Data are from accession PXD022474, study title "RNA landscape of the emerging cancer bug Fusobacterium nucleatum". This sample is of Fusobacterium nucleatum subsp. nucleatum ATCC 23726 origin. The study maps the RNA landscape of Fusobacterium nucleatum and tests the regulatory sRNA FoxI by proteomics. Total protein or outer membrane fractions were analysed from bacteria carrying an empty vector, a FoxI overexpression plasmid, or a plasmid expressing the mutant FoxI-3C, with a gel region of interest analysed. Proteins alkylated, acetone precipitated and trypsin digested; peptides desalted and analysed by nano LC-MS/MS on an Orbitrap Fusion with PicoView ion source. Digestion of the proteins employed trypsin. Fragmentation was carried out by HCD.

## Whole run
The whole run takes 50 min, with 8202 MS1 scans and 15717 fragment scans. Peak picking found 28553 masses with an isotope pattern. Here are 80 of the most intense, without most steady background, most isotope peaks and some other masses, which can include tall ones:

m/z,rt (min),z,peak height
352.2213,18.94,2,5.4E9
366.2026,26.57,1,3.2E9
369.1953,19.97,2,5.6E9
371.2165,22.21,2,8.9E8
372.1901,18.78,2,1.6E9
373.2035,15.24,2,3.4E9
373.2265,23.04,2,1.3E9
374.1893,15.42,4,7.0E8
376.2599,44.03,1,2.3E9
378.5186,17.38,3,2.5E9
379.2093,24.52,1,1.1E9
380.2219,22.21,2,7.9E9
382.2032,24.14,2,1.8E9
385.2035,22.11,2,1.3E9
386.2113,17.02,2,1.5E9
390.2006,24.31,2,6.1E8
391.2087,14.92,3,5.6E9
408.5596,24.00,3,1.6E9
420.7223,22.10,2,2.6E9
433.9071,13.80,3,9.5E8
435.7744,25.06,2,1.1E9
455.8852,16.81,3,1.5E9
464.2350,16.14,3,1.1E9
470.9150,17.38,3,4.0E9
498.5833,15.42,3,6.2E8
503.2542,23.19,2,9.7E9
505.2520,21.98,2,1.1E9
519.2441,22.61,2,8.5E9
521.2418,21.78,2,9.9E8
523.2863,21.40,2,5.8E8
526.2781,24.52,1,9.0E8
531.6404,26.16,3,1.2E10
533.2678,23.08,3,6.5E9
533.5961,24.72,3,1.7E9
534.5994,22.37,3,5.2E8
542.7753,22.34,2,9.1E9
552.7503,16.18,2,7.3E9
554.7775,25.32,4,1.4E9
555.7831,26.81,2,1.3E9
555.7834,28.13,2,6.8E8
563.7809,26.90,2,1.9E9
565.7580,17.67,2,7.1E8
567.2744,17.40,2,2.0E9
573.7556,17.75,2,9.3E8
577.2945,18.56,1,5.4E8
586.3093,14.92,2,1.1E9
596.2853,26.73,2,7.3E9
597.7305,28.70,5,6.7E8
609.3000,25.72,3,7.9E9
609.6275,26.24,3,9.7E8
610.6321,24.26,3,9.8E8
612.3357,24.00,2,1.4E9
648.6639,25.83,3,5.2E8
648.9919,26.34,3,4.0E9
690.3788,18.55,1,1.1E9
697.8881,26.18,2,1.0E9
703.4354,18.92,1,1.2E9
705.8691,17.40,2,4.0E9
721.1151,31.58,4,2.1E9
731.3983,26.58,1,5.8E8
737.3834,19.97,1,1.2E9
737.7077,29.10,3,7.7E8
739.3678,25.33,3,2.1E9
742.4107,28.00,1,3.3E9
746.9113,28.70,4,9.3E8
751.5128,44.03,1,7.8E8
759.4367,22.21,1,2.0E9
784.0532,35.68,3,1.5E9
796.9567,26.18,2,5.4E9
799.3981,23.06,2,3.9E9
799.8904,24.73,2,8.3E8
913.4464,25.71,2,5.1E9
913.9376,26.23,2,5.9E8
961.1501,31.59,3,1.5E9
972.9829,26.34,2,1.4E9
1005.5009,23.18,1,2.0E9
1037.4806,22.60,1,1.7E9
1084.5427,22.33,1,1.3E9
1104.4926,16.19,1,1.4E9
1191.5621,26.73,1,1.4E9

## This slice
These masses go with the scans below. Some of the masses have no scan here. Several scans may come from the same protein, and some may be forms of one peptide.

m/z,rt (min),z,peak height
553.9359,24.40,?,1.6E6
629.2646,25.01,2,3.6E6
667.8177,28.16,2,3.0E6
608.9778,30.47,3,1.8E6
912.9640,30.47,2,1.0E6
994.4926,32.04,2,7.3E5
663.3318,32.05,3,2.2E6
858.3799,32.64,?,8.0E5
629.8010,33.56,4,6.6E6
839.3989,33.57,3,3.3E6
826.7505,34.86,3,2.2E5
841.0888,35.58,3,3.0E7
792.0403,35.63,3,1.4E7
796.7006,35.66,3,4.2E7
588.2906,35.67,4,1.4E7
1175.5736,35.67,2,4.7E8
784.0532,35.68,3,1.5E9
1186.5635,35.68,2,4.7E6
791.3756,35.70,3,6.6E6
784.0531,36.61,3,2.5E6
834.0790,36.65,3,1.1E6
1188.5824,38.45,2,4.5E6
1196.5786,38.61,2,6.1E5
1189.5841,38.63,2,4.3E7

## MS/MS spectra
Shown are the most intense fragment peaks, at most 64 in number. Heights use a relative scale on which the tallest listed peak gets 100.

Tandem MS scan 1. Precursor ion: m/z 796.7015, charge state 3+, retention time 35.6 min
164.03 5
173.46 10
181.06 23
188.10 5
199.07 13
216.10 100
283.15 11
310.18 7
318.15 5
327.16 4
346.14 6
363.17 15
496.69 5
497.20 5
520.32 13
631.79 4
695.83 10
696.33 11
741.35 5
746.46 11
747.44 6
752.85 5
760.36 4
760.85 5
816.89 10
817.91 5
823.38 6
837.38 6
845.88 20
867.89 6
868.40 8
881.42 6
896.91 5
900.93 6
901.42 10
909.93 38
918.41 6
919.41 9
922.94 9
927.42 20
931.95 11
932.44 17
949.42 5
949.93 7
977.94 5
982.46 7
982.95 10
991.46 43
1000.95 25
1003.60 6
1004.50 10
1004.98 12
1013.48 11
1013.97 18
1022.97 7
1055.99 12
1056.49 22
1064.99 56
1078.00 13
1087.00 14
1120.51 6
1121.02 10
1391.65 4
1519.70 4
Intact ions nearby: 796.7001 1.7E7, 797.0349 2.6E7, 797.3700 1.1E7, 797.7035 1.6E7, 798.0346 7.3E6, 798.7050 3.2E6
ID: SQFYGEIEAYLYQHTPLYK, carrying a calcium ion in place of two protons (+37.947 Da) at an undetermined site
Conf.: 0.40
Also possible: something unlisted (0.60)
Peak identities: 310.18 y2 | 520.32 y4 | 931.95 y15++ | 1013.48 y16++ | 1087.00 y17++ | 216.10 b2 | 363.17 b3 | 922.94 y15-H2O++ | 1004.98 y16-NH3++ | 1078.00 y17-H2O++ | 199.07 b2-NH3 | 346.14 b3-NH3 | 188.10 a2 | 1013.97 y16++ M+1

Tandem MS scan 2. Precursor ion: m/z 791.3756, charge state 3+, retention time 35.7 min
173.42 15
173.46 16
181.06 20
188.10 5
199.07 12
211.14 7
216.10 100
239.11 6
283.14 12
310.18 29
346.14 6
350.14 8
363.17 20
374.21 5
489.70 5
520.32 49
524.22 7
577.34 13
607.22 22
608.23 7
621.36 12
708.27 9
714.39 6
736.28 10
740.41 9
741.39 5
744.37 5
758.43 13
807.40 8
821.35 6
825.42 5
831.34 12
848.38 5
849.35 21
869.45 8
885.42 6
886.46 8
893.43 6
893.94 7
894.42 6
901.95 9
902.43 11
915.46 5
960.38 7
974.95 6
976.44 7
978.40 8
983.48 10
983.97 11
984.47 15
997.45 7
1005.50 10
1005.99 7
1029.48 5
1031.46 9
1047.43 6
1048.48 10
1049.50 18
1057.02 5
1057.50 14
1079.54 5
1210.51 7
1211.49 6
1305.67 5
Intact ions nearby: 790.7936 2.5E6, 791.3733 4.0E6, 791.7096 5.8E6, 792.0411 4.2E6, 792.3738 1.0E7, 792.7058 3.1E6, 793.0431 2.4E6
ID: SQFYGEIEAYLYQHTPLYK + a sodium ion in place of a proton (+21.982 Da) (site open)
Conf.: 0.90
Peak identities: 310.18 y2 | 520.32 y4 | 621.36 y5 | 758.43 y6 | 1005.50 y16++ | 216.10 b2 | 363.17 b3 | 1047.43 b9 | 1210.51 b10 | 740.41 y6-H2O | 741.39 y6-NH3 | 869.45 y7-NH3 | 915.46 y15-NH3++ | 199.07 b2-NH3 | 346.14 b3-NH3 | 188.10 a2 | 211.14 PL internal | 239.11 HT internal | 374.21 PLY internal

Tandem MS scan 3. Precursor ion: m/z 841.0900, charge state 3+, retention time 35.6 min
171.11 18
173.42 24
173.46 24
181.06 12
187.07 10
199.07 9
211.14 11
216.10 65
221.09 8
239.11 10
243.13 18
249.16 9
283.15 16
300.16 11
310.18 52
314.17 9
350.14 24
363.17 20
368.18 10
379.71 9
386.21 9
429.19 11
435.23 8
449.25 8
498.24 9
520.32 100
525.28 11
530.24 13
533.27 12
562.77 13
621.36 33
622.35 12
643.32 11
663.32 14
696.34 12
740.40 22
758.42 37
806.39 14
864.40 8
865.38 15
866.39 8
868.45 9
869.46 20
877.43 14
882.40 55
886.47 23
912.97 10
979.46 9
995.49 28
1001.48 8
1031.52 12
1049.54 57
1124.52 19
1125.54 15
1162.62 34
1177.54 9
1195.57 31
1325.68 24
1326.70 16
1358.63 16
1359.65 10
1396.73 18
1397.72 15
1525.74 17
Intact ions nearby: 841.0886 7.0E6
Compared with scan 2, this peptide measures about 149.14 Da heavier. The peaks in common include scan 2's y2, y4, y5 and y6.
ID: (carb)-KSQFYGEIEAYLYQHTPLYK
Conf.: 0.90
Peak identities: 310.18 y2 | 520.32 y4 | 621.36 y5 | 758.42 y6 | 379.71 y6++ | 886.47 y7 | 1049.54 y8 | 525.28 y8++ | 1162.62 y9 | 1325.68 y10 | 1396.73 y11 | 1525.74 y12 | 912.97 y15++ | 882.40 b14++ | 1001.48 b16++ | 740.40 y6-H2O | 869.46 y7-NH3 | 435.23 y7-NH3++ | 1031.52 y8-H2O | 865.38 b7-H2O | 979.46 b8-NH3 | 187.07 GE internal | 211.14 PL internal | 216.10 SQ internal | 221.09 YG internal | 239.11 HT internal | 243.13 EI internal | 300.16 GEI internal | 314.17 IEA internal | 350.14 YGE internal | 363.17 SQF internal | 449.25 HTPL internal | 530.24 YQHT internal

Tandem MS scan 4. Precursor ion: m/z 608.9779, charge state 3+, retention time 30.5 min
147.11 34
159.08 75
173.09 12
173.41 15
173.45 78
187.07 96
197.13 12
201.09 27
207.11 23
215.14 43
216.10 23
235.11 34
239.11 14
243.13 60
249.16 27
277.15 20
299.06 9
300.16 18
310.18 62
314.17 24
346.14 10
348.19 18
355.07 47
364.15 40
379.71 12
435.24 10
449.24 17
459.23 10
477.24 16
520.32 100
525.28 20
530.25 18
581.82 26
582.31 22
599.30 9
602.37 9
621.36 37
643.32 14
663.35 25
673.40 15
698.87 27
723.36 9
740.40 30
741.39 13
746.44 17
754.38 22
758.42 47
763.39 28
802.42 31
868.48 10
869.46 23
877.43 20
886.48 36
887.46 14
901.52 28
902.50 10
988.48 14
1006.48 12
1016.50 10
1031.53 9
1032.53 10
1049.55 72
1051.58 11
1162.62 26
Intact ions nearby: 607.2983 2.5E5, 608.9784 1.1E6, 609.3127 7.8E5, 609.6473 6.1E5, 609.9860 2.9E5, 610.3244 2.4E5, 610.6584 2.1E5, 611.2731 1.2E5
Compared with scan 2, the neutral mass is about 547.19 Da lighter. Recurring here: scan 2's y2, y4, y5 and y6.
ID: GEIEAYLYQHTPLYK
Conf.: 0.99
Peak identities: 147.11 y1 | 310.18 y2 | 520.32 y4 | 621.36 y5 | 758.42 y6 | 379.71 y6++ | 886.48 y7 | 1049.55 y8 | 525.28 y8++ | 1162.62 y9 | 581.82 y9++ | 663.35 y10++ | 698.87 y11++ | 763.39 y12++ | 187.07 b2 | 300.16 b3 | 741.39 y6-NH3 | 868.48 y7-H2O | 869.46 y7-NH3 | 435.24 y7-NH3++ | 1031.53 y8-H2O | 1032.53 y8-NH3 | 754.38 y12-H2O++ | 159.08 a2 | 173.09 EA-CO internal | 201.09 EA internal | 207.11 AY-CO internal | 215.14 EI-CO internal | 235.11 AY internal | 243.13 EI internal | 249.16 YL-CO internal | 277.15 YL internal | 314.17 IEA internal | 346.14 EAY-H2O internal | 348.19 AYL internal | 364.15 EAY internal | 477.24 IEAY internal

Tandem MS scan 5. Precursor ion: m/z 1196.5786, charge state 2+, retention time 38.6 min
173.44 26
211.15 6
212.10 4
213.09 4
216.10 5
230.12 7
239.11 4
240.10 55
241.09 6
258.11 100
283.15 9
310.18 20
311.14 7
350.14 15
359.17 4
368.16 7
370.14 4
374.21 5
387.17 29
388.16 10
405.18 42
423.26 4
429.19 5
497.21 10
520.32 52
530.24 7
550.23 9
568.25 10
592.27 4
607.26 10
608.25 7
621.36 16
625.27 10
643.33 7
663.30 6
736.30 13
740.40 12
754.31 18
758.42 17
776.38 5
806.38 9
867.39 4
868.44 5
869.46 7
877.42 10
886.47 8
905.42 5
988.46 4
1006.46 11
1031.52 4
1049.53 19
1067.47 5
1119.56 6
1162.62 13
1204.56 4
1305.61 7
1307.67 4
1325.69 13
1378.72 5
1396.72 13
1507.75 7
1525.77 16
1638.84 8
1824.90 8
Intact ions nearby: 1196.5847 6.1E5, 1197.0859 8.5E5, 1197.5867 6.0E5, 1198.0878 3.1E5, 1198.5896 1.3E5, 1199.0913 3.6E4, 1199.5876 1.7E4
Against scan 2, the neutral mass is about 20.04 Da heavier. Shared peaks include that scan's y2, y4, y5 and y6. Moved by the same mass: scan 2's b9 to 1067.47.
ID: (ac)-SQFYGEIEAYLYQHTPLYK
Conf.: 0.90
Peak identities: 310.18 y2 | 423.26 y3 | 520.32 y4 | 621.36 y5 | 758.42 y6 | 886.47 y7 | 1049.53 y8 | 1162.62 y9 | 1325.69 y10 | 1396.72 y11 | 1525.77 y12 | 1638.84 y13 | 1824.90 y15 | 258.11 b2 | 405.18 b3 | 568.25 b4 | 625.27 b5 | 754.31 b6 | 867.39 b7 | 1067.47 b9 | 740.40 y6-H2O | 869.46 y7-NH3 | 1031.52 y8-H2O | 1307.67 y10-H2O | 1378.72 y11-H2O | 1507.75 y12-H2O | 240.10 b2-H2O | 387.17 b3-H2O | 550.23 b4-H2O | 607.26 b5-H2O | 736.30 b6-H2O | 230.12 a2 | 211.15 PL internal | 239.11 HT internal | 283.15 FY-CO internal | 311.14 FY internal | 368.16 FYG internal | 374.21 PLY internal | 530.24 YQHT internal

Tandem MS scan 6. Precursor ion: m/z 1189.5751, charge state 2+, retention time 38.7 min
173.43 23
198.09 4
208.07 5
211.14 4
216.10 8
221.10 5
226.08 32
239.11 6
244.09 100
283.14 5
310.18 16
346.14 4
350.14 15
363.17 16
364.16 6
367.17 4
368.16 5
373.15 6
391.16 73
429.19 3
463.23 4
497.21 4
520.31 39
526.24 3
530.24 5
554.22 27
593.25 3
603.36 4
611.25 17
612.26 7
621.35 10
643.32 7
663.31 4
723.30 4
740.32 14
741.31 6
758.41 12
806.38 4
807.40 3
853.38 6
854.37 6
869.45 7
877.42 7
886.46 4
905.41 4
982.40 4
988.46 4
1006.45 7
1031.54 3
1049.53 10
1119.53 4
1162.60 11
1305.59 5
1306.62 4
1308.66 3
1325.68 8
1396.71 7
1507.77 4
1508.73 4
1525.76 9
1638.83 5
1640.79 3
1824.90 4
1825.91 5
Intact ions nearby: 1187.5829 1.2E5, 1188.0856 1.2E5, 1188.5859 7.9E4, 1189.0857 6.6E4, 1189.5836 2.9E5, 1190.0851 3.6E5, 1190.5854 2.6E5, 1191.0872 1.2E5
Compared with scan 2, this peptide measures about 6.03 Da heavier. Shared peaks include scan 2's y2, y4, y5 and y6.
ID: (fo)-SQFYGEIEAYLYQHTPLYK
Conf.: 0.90
Peak identities: 310.18 y2 | 520.31 y4 | 621.35 y5 | 758.41 y6 | 886.46 y7 | 1049.53 y8 | 1162.60 y9 | 1325.68 y10 | 1396.71 y11 | 1525.76 y12 | 1638.83 y13 | 1824.90 y15 | 244.09 b2 | 391.16 b3 | 554.22 b4 | 611.25 b5 | 853.38 b7 | 982.40 b8 | 603.36 y5-H2O | 869.45 y7-NH3 | 1031.54 y8-H2O | 1308.66 y10-NH3 | 1507.77 y12-H2O | 1508.73 y12-NH3 | 226.08 b2-H2O | 373.15 b3-H2O | 216.10 a2 | 363.17 a3 | 211.14 PL internal | 239.11 HT internal | 367.17 QHT internal | 1825.91 y15 M+1

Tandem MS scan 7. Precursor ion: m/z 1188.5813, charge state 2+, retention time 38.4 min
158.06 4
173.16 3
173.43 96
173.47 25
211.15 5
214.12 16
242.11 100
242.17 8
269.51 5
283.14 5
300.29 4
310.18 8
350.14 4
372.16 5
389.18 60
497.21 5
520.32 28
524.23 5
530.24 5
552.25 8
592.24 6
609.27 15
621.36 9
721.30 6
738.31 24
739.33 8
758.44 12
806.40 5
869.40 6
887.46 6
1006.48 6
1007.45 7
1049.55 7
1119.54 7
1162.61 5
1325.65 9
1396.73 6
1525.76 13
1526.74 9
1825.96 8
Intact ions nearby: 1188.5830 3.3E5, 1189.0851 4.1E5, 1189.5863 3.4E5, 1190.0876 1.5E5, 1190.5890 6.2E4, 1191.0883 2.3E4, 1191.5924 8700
Compared with scan 6, the neutral mass is about 1.99 Da lighter. Recurring here: that scan's y2, y4, y5, y8, y11 and y12. Moved by the same mass: that scan's b3 to 389.18, b4 to 552.25, b5 to 609.27.
ID: (+26)-SQFYGEIEAYLYQHTPLYK
Conf.: 0.85
Also possible: something unlisted (0.15)
Peak identities: 310.18 y2 | 520.32 y4 | 621.36 y5 | 1049.55 y8 | 1396.73 y11 | 1525.76 y12 | 242.11 b2 | 389.18 b3 | 552.25 b4 | 609.27 b5 | 738.31 b6 | 372.16 b3-NH3 | 592.24 b5-NH3 | 869.40 b14-H2O++ | 214.12 a2 | 211.15 PL internal | 350.14 YGE internal | 530.24 YQHT internal

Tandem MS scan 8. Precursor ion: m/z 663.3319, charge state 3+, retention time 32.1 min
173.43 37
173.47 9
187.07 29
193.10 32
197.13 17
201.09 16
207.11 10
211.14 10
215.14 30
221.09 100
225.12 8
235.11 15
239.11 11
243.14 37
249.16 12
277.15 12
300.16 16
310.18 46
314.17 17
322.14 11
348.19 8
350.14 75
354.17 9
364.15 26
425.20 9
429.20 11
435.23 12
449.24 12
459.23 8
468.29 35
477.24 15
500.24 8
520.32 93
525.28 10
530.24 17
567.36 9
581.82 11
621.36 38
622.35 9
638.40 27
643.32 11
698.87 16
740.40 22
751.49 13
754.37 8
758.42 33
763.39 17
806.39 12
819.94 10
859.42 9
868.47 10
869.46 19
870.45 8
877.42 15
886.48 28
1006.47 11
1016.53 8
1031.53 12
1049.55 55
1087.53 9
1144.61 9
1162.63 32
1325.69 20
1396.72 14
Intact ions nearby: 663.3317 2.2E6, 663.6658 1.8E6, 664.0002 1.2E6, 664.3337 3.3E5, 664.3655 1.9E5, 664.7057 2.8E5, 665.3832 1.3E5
Relative to scan 4, the neutral mass is about 163.06 Da heavier. Shared peaks include scan 4's y6, y7, y8, y8++, y9, y9++, y11++ and y12++. Shifted by that mass: that scan's b2 to 350.14 (b3 here).
ID: YGEIEAYLYQHTPLYK
Conf.: 0.99
Peak identities: 310.18 y2 | 520.32 y4 | 621.36 y5 | 758.42 y6 | 886.48 y7 | 1049.55 y8 | 525.28 y8++ | 1162.63 y9 | 581.82 y9++ | 1325.69 y10 | 1396.72 y11 | 698.87 y11++ | 763.39 y12++ | 819.94 y13++ | 221.09 b2 | 350.14 b3 | 740.40 y6-H2O | 868.47 y7-H2O | 869.46 y7-NH3 | 435.23 y7-NH3++ | 1031.53 y8-H2O | 1144.61 y9-H2O | 754.37 y12-H2O++ | 193.10 a2 | 322.14 a3 | 187.07 GE internal | 201.09 EA internal | 207.11 AY-CO internal | 211.14 PL internal | 215.14 EI-CO internal | 225.12 EI-H2O internal | 235.11 AY internal | 239.11 HT internal | 243.14 EI internal | 249.16 YL-CO internal | 277.15 YL internal | 300.16 GEI internal | 314.17 IEA internal | 348.19 AYL internal | 364.15 EAY internal | 429.20 GEIE internal | 477.24 IEAY internal | 530.24 YQHT internal

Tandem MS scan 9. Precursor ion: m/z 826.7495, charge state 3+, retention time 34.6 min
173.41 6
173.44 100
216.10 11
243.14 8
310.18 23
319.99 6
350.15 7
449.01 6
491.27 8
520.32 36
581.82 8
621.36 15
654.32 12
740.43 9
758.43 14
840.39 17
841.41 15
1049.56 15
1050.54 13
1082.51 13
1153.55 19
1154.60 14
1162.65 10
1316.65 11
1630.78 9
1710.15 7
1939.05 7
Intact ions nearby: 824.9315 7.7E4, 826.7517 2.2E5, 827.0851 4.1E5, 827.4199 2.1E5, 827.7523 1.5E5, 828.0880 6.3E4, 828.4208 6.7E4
Against scan 3, this peptide measures about 43.02 Da lighter. Shared peaks include scan 3's y2, y4, y5, y6 and y8.
ID: KSQFYGEIEAYLYQHTPLYK
Conf.: 0.99
Peak identities: 310.18 y2 | 520.32 y4 | 621.36 y5 | 758.43 y6 | 1049.56 y8 | 1162.65 y9 | 581.82 y9++ | 491.27 b4 | 654.32 b5 | 840.39 b7 | 1082.51 b9 | 1153.55 b10 | 1316.65 b11 | 740.43 y6-H2O

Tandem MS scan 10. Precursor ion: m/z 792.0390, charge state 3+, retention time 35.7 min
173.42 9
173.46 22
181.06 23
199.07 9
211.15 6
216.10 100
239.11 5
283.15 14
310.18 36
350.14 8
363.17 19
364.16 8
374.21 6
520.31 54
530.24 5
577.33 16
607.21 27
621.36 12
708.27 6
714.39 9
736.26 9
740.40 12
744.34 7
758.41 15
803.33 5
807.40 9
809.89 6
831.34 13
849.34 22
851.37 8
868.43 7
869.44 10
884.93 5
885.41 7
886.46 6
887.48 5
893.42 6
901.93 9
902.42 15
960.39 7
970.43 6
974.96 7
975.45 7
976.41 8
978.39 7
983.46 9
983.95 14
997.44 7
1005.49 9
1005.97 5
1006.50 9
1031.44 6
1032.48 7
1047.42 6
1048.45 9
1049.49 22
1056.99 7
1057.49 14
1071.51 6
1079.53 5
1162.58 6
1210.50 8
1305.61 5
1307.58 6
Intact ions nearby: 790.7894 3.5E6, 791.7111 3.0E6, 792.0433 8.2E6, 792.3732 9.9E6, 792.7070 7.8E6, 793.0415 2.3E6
Against scan 2, the neutral mass is about 1.99 Da heavier. The peaks in common include scan 2's b2, b3, y2, y4, y5 and y6.
ID: SQFYGEIEAYLYQHTPLYK, carrying an aluminium ion in place of three protons (+23.958 Da) at an undetermined site
Conf.: 0.90
Peak identities: 310.18 y2 | 520.31 y4 | 621.36 y5 | 758.41 y6 | 216.10 b2 | 363.17 b3 | 736.26 b6 | 849.34 b7 | 978.39 b8 | 976.41 b16++ | 740.40 y6-H2O | 869.44 y7-NH3 | 1071.51 y17-NH3++ | 199.07 b2-NH3 | 831.34 b7-H2O | 960.39 b8-H2O | 1307.58 b11-H2O | 211.15 PL internal | 239.11 HT internal | 374.21 PLY internal

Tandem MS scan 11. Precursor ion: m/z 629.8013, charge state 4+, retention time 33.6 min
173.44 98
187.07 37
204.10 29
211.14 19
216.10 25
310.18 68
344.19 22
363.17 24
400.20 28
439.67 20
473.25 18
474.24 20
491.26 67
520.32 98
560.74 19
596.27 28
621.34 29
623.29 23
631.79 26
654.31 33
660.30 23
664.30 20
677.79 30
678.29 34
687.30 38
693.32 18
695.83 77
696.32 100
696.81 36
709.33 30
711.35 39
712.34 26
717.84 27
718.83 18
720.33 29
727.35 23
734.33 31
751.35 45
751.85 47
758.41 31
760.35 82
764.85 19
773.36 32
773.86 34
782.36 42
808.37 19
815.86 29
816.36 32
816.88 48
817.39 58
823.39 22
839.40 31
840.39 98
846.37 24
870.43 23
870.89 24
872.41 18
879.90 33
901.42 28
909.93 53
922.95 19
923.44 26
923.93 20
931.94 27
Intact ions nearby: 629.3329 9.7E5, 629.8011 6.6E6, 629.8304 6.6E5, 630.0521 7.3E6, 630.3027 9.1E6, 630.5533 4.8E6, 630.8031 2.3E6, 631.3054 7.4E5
Against scan 9, this peptide measures about 37.95 Da heavier. The peaks in common include that scan's b4, b7, y2 and y4.
ID: KSQFYGEIEAYLYQHTPLYK plus a calcium ion in place of two protons (+37.947 Da), site not determined
Conf.: 0.90
Peak identities: 310.18 y2 | 520.32 y4 | 758.41 y6 | 782.36 y12++ | 931.94 y15++ | 344.19 b3 | 491.26 b4 | 711.35 b6 | 840.39 b7 | 560.74 b9++ | 677.79 b11++ | 734.33 b12++ | 815.86 b13++ | 879.90 b14++ | 773.36 y12-H2O++ | 773.86 y12-NH3++ | 922.95 y15-H2O++ | 923.44 y15-NH3++ | 473.25 b4-H2O | 474.24 b4-NH3 | 870.89 b14-H2O++ | 839.40 p+++ | 363.17 SQF internal | 678.29 b11++ M+1 | 816.36 b13++ M+1

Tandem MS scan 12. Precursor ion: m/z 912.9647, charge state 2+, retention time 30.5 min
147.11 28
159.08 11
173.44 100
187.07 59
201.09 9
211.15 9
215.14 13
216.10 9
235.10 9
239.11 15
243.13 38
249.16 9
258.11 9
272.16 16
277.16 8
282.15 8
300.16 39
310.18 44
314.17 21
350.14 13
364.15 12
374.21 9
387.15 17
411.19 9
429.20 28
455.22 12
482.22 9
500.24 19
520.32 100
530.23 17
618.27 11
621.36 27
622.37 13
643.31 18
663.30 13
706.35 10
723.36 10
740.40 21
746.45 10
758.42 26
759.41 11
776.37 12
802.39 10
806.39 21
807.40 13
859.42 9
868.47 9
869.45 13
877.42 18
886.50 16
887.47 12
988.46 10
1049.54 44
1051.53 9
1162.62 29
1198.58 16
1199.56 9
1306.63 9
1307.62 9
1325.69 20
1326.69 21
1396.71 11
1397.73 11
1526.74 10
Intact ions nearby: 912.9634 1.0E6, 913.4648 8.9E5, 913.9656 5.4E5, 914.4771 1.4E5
Same neutral mass as scan 4, at another charge and at about the same time. Recurring here: that scan's b3, y1, y2, y4, y5, y6, y8 and y9.
ID: GEIEAYLYQHTPLYK
Conf.: 0.99
Peak identities: 147.11 y1 | 310.18 y2 | 520.32 y4 | 621.36 y5 | 758.42 y6 | 1049.54 y8 | 1162.62 y9 | 1325.69 y10 | 1396.71 y11 | 187.07 b2 | 300.16 b3 | 429.20 b4 | 500.24 b5 | 663.30 b6 | 776.37 b7 | 740.40 y6-H2O | 868.47 y7-H2O | 869.45 y7-NH3 | 282.15 b3-H2O | 411.19 b4-H2O | 482.22 b5-H2O | 159.08 a2 | 272.16 a3 | 201.09 EA internal | 211.15 PL internal | 215.14 EI-CO internal | 239.11 HT internal | 243.13 EI internal | 314.17 IEA internal | 364.15 EAY internal | 530.23 YQHT internal | 1326.69 y10 M+1

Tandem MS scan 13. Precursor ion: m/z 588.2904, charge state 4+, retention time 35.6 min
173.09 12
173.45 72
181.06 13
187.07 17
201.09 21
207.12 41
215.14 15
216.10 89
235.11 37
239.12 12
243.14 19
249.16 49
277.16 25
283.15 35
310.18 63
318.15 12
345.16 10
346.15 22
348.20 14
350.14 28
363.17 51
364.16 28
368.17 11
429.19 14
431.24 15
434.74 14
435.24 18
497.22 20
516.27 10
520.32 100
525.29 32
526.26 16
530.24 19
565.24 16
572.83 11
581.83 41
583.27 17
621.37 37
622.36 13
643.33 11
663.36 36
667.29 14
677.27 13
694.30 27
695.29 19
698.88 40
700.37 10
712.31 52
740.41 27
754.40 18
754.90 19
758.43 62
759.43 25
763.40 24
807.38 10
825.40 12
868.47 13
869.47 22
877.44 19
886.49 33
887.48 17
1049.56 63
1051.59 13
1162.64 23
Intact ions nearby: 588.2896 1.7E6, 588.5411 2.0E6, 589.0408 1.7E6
Against scan 2, this peptide measures about 21.97 Da lighter. Shared peaks include that scan's b2, b3, y2, y4, y5 and y6.
ID: SQFYGEIEAYLYQHTPLYK
Conf.: 0.99
Peak identities: 310.18 y2 | 520.32 y4 | 621.37 y5 | 758.43 y6 | 886.49 y7 | 1049.56 y8 | 525.29 y8++ | 1162.64 y9 | 581.83 y9++ | 663.36 y10++ | 698.88 y11++ | 763.40 y12++ | 216.10 b2 | 363.17 b3 | 712.31 b6 | 825.40 b7 | 868.47 y7-H2O | 869.47 y7-NH3 | 434.74 y7-H2O++ | 435.24 y7-NH3++ | 516.27 y8-H2O++ | 572.83 y9-H2O++ | 754.40 y12-H2O++ | 345.16 b3-H2O | 346.15 b3-NH3 | 565.24 b5-H2O | 694.30 b6-H2O | 807.38 b7-H2O | 173.09 EA-CO internal | 187.07 GE internal | 201.09 EA internal | 207.12 AY-CO internal | 215.14 EI-CO internal | 235.11 AY internal | 239.12 HT internal | 243.14 EI internal | 249.16 YL-CO internal | 277.16 YL internal | 348.20 AYL internal | 350.14 YGE internal | 368.17 FYG internal | 429.19 YQH internal | 530.24 YQHT internal | 754.90 y12-H2O++ M+1

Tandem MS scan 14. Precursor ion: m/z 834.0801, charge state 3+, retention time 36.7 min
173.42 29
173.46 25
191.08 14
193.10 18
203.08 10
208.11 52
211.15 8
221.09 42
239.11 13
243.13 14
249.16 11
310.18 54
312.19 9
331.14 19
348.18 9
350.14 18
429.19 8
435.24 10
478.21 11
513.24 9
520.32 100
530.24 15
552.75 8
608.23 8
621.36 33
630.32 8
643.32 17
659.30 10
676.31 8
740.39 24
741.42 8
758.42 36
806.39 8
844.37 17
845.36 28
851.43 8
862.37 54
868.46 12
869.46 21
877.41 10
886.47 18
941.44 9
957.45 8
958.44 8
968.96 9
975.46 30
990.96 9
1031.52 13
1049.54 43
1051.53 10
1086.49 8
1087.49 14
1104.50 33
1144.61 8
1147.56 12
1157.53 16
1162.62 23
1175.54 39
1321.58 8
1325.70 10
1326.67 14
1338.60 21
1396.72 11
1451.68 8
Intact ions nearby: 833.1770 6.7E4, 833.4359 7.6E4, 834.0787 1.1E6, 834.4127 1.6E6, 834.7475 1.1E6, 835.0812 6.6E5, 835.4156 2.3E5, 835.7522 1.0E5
ID: unknown

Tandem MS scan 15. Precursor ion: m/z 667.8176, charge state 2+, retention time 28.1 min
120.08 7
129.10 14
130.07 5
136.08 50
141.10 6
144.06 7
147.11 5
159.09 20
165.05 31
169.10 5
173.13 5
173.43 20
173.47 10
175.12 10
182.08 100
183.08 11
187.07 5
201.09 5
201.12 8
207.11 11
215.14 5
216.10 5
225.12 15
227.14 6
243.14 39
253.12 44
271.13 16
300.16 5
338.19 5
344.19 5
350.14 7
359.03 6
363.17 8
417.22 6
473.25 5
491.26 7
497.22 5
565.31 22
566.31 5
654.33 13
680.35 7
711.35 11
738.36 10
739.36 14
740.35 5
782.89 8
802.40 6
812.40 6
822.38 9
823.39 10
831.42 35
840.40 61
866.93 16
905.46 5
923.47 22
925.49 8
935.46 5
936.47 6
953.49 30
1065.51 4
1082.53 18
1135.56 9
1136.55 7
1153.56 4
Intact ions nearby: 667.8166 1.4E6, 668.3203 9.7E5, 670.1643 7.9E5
Compared with scan 9, the neutral mass is about 1143.61 Da lighter. Recurring here: scan 9's b4, b5, b7, b9 and b10.
ID: KSQFYGEIEAY
Conf.: 0.99
Peak identities: 182.08 y1 | 253.12 y2 | 344.19 b3 | 491.26 b4 | 654.33 b5 | 711.35 b6 | 840.40 b7 | 953.49 b8 | 1082.53 b9 | 1153.56 b10 | 473.25 b4-H2O | 822.38 b7-H2O | 935.46 b8-H2O | 1065.51 b9-NH3 | 1135.56 b10-H2O | 1136.55 b10-NH3 | 812.40 a7 | 925.49 a8 | 187.07 GE internal | 201.09 EA internal | 215.14 EI-CO internal | 225.12 EI-H2O internal | 243.14 EI internal | 300.16 GEI internal | 350.14 YGE internal | 120.08 imm(F) | 136.08 imm(Y)

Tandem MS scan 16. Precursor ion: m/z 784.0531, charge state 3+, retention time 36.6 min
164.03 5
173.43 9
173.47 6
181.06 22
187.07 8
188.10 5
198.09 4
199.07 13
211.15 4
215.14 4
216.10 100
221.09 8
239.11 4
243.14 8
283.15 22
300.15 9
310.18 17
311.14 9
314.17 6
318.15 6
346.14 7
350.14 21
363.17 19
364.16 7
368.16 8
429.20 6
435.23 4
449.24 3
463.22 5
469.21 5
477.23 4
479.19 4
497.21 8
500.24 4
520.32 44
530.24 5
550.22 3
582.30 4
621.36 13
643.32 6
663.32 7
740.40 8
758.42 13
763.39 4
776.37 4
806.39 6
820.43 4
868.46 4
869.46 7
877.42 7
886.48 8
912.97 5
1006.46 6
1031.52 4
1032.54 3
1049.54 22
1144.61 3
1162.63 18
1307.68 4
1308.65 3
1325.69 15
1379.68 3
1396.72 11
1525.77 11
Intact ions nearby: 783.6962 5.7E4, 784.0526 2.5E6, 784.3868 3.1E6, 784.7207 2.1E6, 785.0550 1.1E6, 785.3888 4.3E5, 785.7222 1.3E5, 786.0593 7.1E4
The same neutral mass as scan 13, at another charge. The peaks in common include that scan's y2, y4, y5, y6, y7, y8, y9 and y12++.
ID: SQFYGEIEAYLYQHTPLYK
Conf.: 0.99
Peak identities: 310.18 y2 | 520.32 y4 | 621.36 y5 | 758.42 y6 | 886.48 y7 | 1049.54 y8 | 1162.63 y9 | 1325.69 y10 | 1396.72 y11 | 1525.77 y12 | 763.39 y12++ | 912.97 y15++ | 216.10 b2 | 363.17 b3 | 740.40 y6-H2O | 868.46 y7-H2O | 869.46 y7-NH3 | 435.23 y7-NH3++ | 1031.52 y8-H2O | 1144.61 y9-H2O | 1307.68 y10-H2O | 1308.65 y10-NH3 | 1379.68 y11-NH3 | 198.09 b2-H2O | 199.07 b2-NH3 | 346.14 b3-NH3 | 188.10 a2 | 187.07 GE internal | 211.15 PL internal | 215.14 EI-CO internal | 221.09 YG internal | 239.11 HT internal | 243.14 EI internal | 300.15 GEI internal | 314.17 IEA internal | 350.14 YGE internal | 368.16 FYG internal | 429.20 GEIE internal | 463.22 YGEI internal | 477.23 IEAY internal | 497.21 FYGE internal

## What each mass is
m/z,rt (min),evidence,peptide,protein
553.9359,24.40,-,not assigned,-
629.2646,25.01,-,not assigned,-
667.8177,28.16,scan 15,KSQFYGEIEAY,Major outer membrane protein (D5RCR8)
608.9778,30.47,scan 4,GEIEAYLYQHTPLYK,Major outer membrane protein (D5RCR8)
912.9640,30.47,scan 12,GEIEAYLYQHTPLYK,Major outer membrane protein (D5RCR8)
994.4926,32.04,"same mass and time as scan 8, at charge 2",YGEIEAYLYQHTPLYK,Major outer membrane protein (D5RCR8)
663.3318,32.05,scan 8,YGEIEAYLYQHTPLYK,Major outer membrane protein (D5RCR8)
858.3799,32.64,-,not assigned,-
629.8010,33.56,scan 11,KSQFYGEIEAYLYQHTPLYK + a calcium ion in place of two protons (+37.947 Da) (site open),Major outer membrane protein (D5RCR8)
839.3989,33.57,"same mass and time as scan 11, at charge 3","KSQFYGEIEAYLYQHTPLYK, carrying a calcium ion in place of two protons (+37.947 Da) at an undetermined site",Major outer membrane protein (D5RCR8)
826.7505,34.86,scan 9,KSQFYGEIEAYLYQHTPLYK,Major outer membrane protein (D5RCR8)
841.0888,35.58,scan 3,(carb)-KSQFYGEIEAYLYQHTPLYK,Major outer membrane protein (D5RCR8)
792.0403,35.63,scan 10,SQFYGEIEAYLYQHTPLYK + an aluminium ion in place of three protons (+23.958 Da) (site open),Major outer membrane protein (D5RCR8)
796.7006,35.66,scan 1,"SQFYGEIEAYLYQHTPLYK, carrying a calcium ion in place of two protons (+37.947 Da) at an undetermined site (only a guess)","Major outer membrane protein (D5RCR8), if the peptide is right"
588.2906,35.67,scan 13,SQFYGEIEAYLYQHTPLYK,Major outer membrane protein (D5RCR8)
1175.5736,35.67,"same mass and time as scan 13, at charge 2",SQFYGEIEAYLYQHTPLYK,Major outer membrane protein (D5RCR8)
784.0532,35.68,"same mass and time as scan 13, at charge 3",SQFYGEIEAYLYQHTPLYK,Major outer membrane protein (D5RCR8)
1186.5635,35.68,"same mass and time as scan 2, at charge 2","SQFYGEIEAYLYQHTPLYK and a sodium ion in place of a proton (+21.982 Da), position not fixed by the fragments",Major outer membrane protein (D5RCR8)
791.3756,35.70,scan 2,SQFYGEIEAYLYQHTPLYK with a sodium ion in place of a proton (+21.982 Da) (unlocalised),Major outer membrane protein (D5RCR8)
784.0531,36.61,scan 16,SQFYGEIEAYLYQHTPLYK,Major outer membrane protein (D5RCR8)
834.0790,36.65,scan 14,not assigned,-
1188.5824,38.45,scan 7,(+26)-SQFYGEIEAYLYQHTPLYK,Major outer membrane protein (D5RCR8)
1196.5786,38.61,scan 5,(ac)-SQFYGEIEAYLYQHTPLYK,Major outer membrane protein (D5RCR8)
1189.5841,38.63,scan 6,(fo)-SQFYGEIEAYLYQHTPLYK,Major outer membrane protein (D5RCR8)

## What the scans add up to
- Scans 2, 3, 4, 5, 6, 7, 8, 9, 10, 11, 12, 13, 15 and 16: 5 peptides of Major outer membrane protein (HMPREF0397_1003, D5RCR8). These scans cover residues 260-279 of its 368 residues. Scan 1 may belong here too.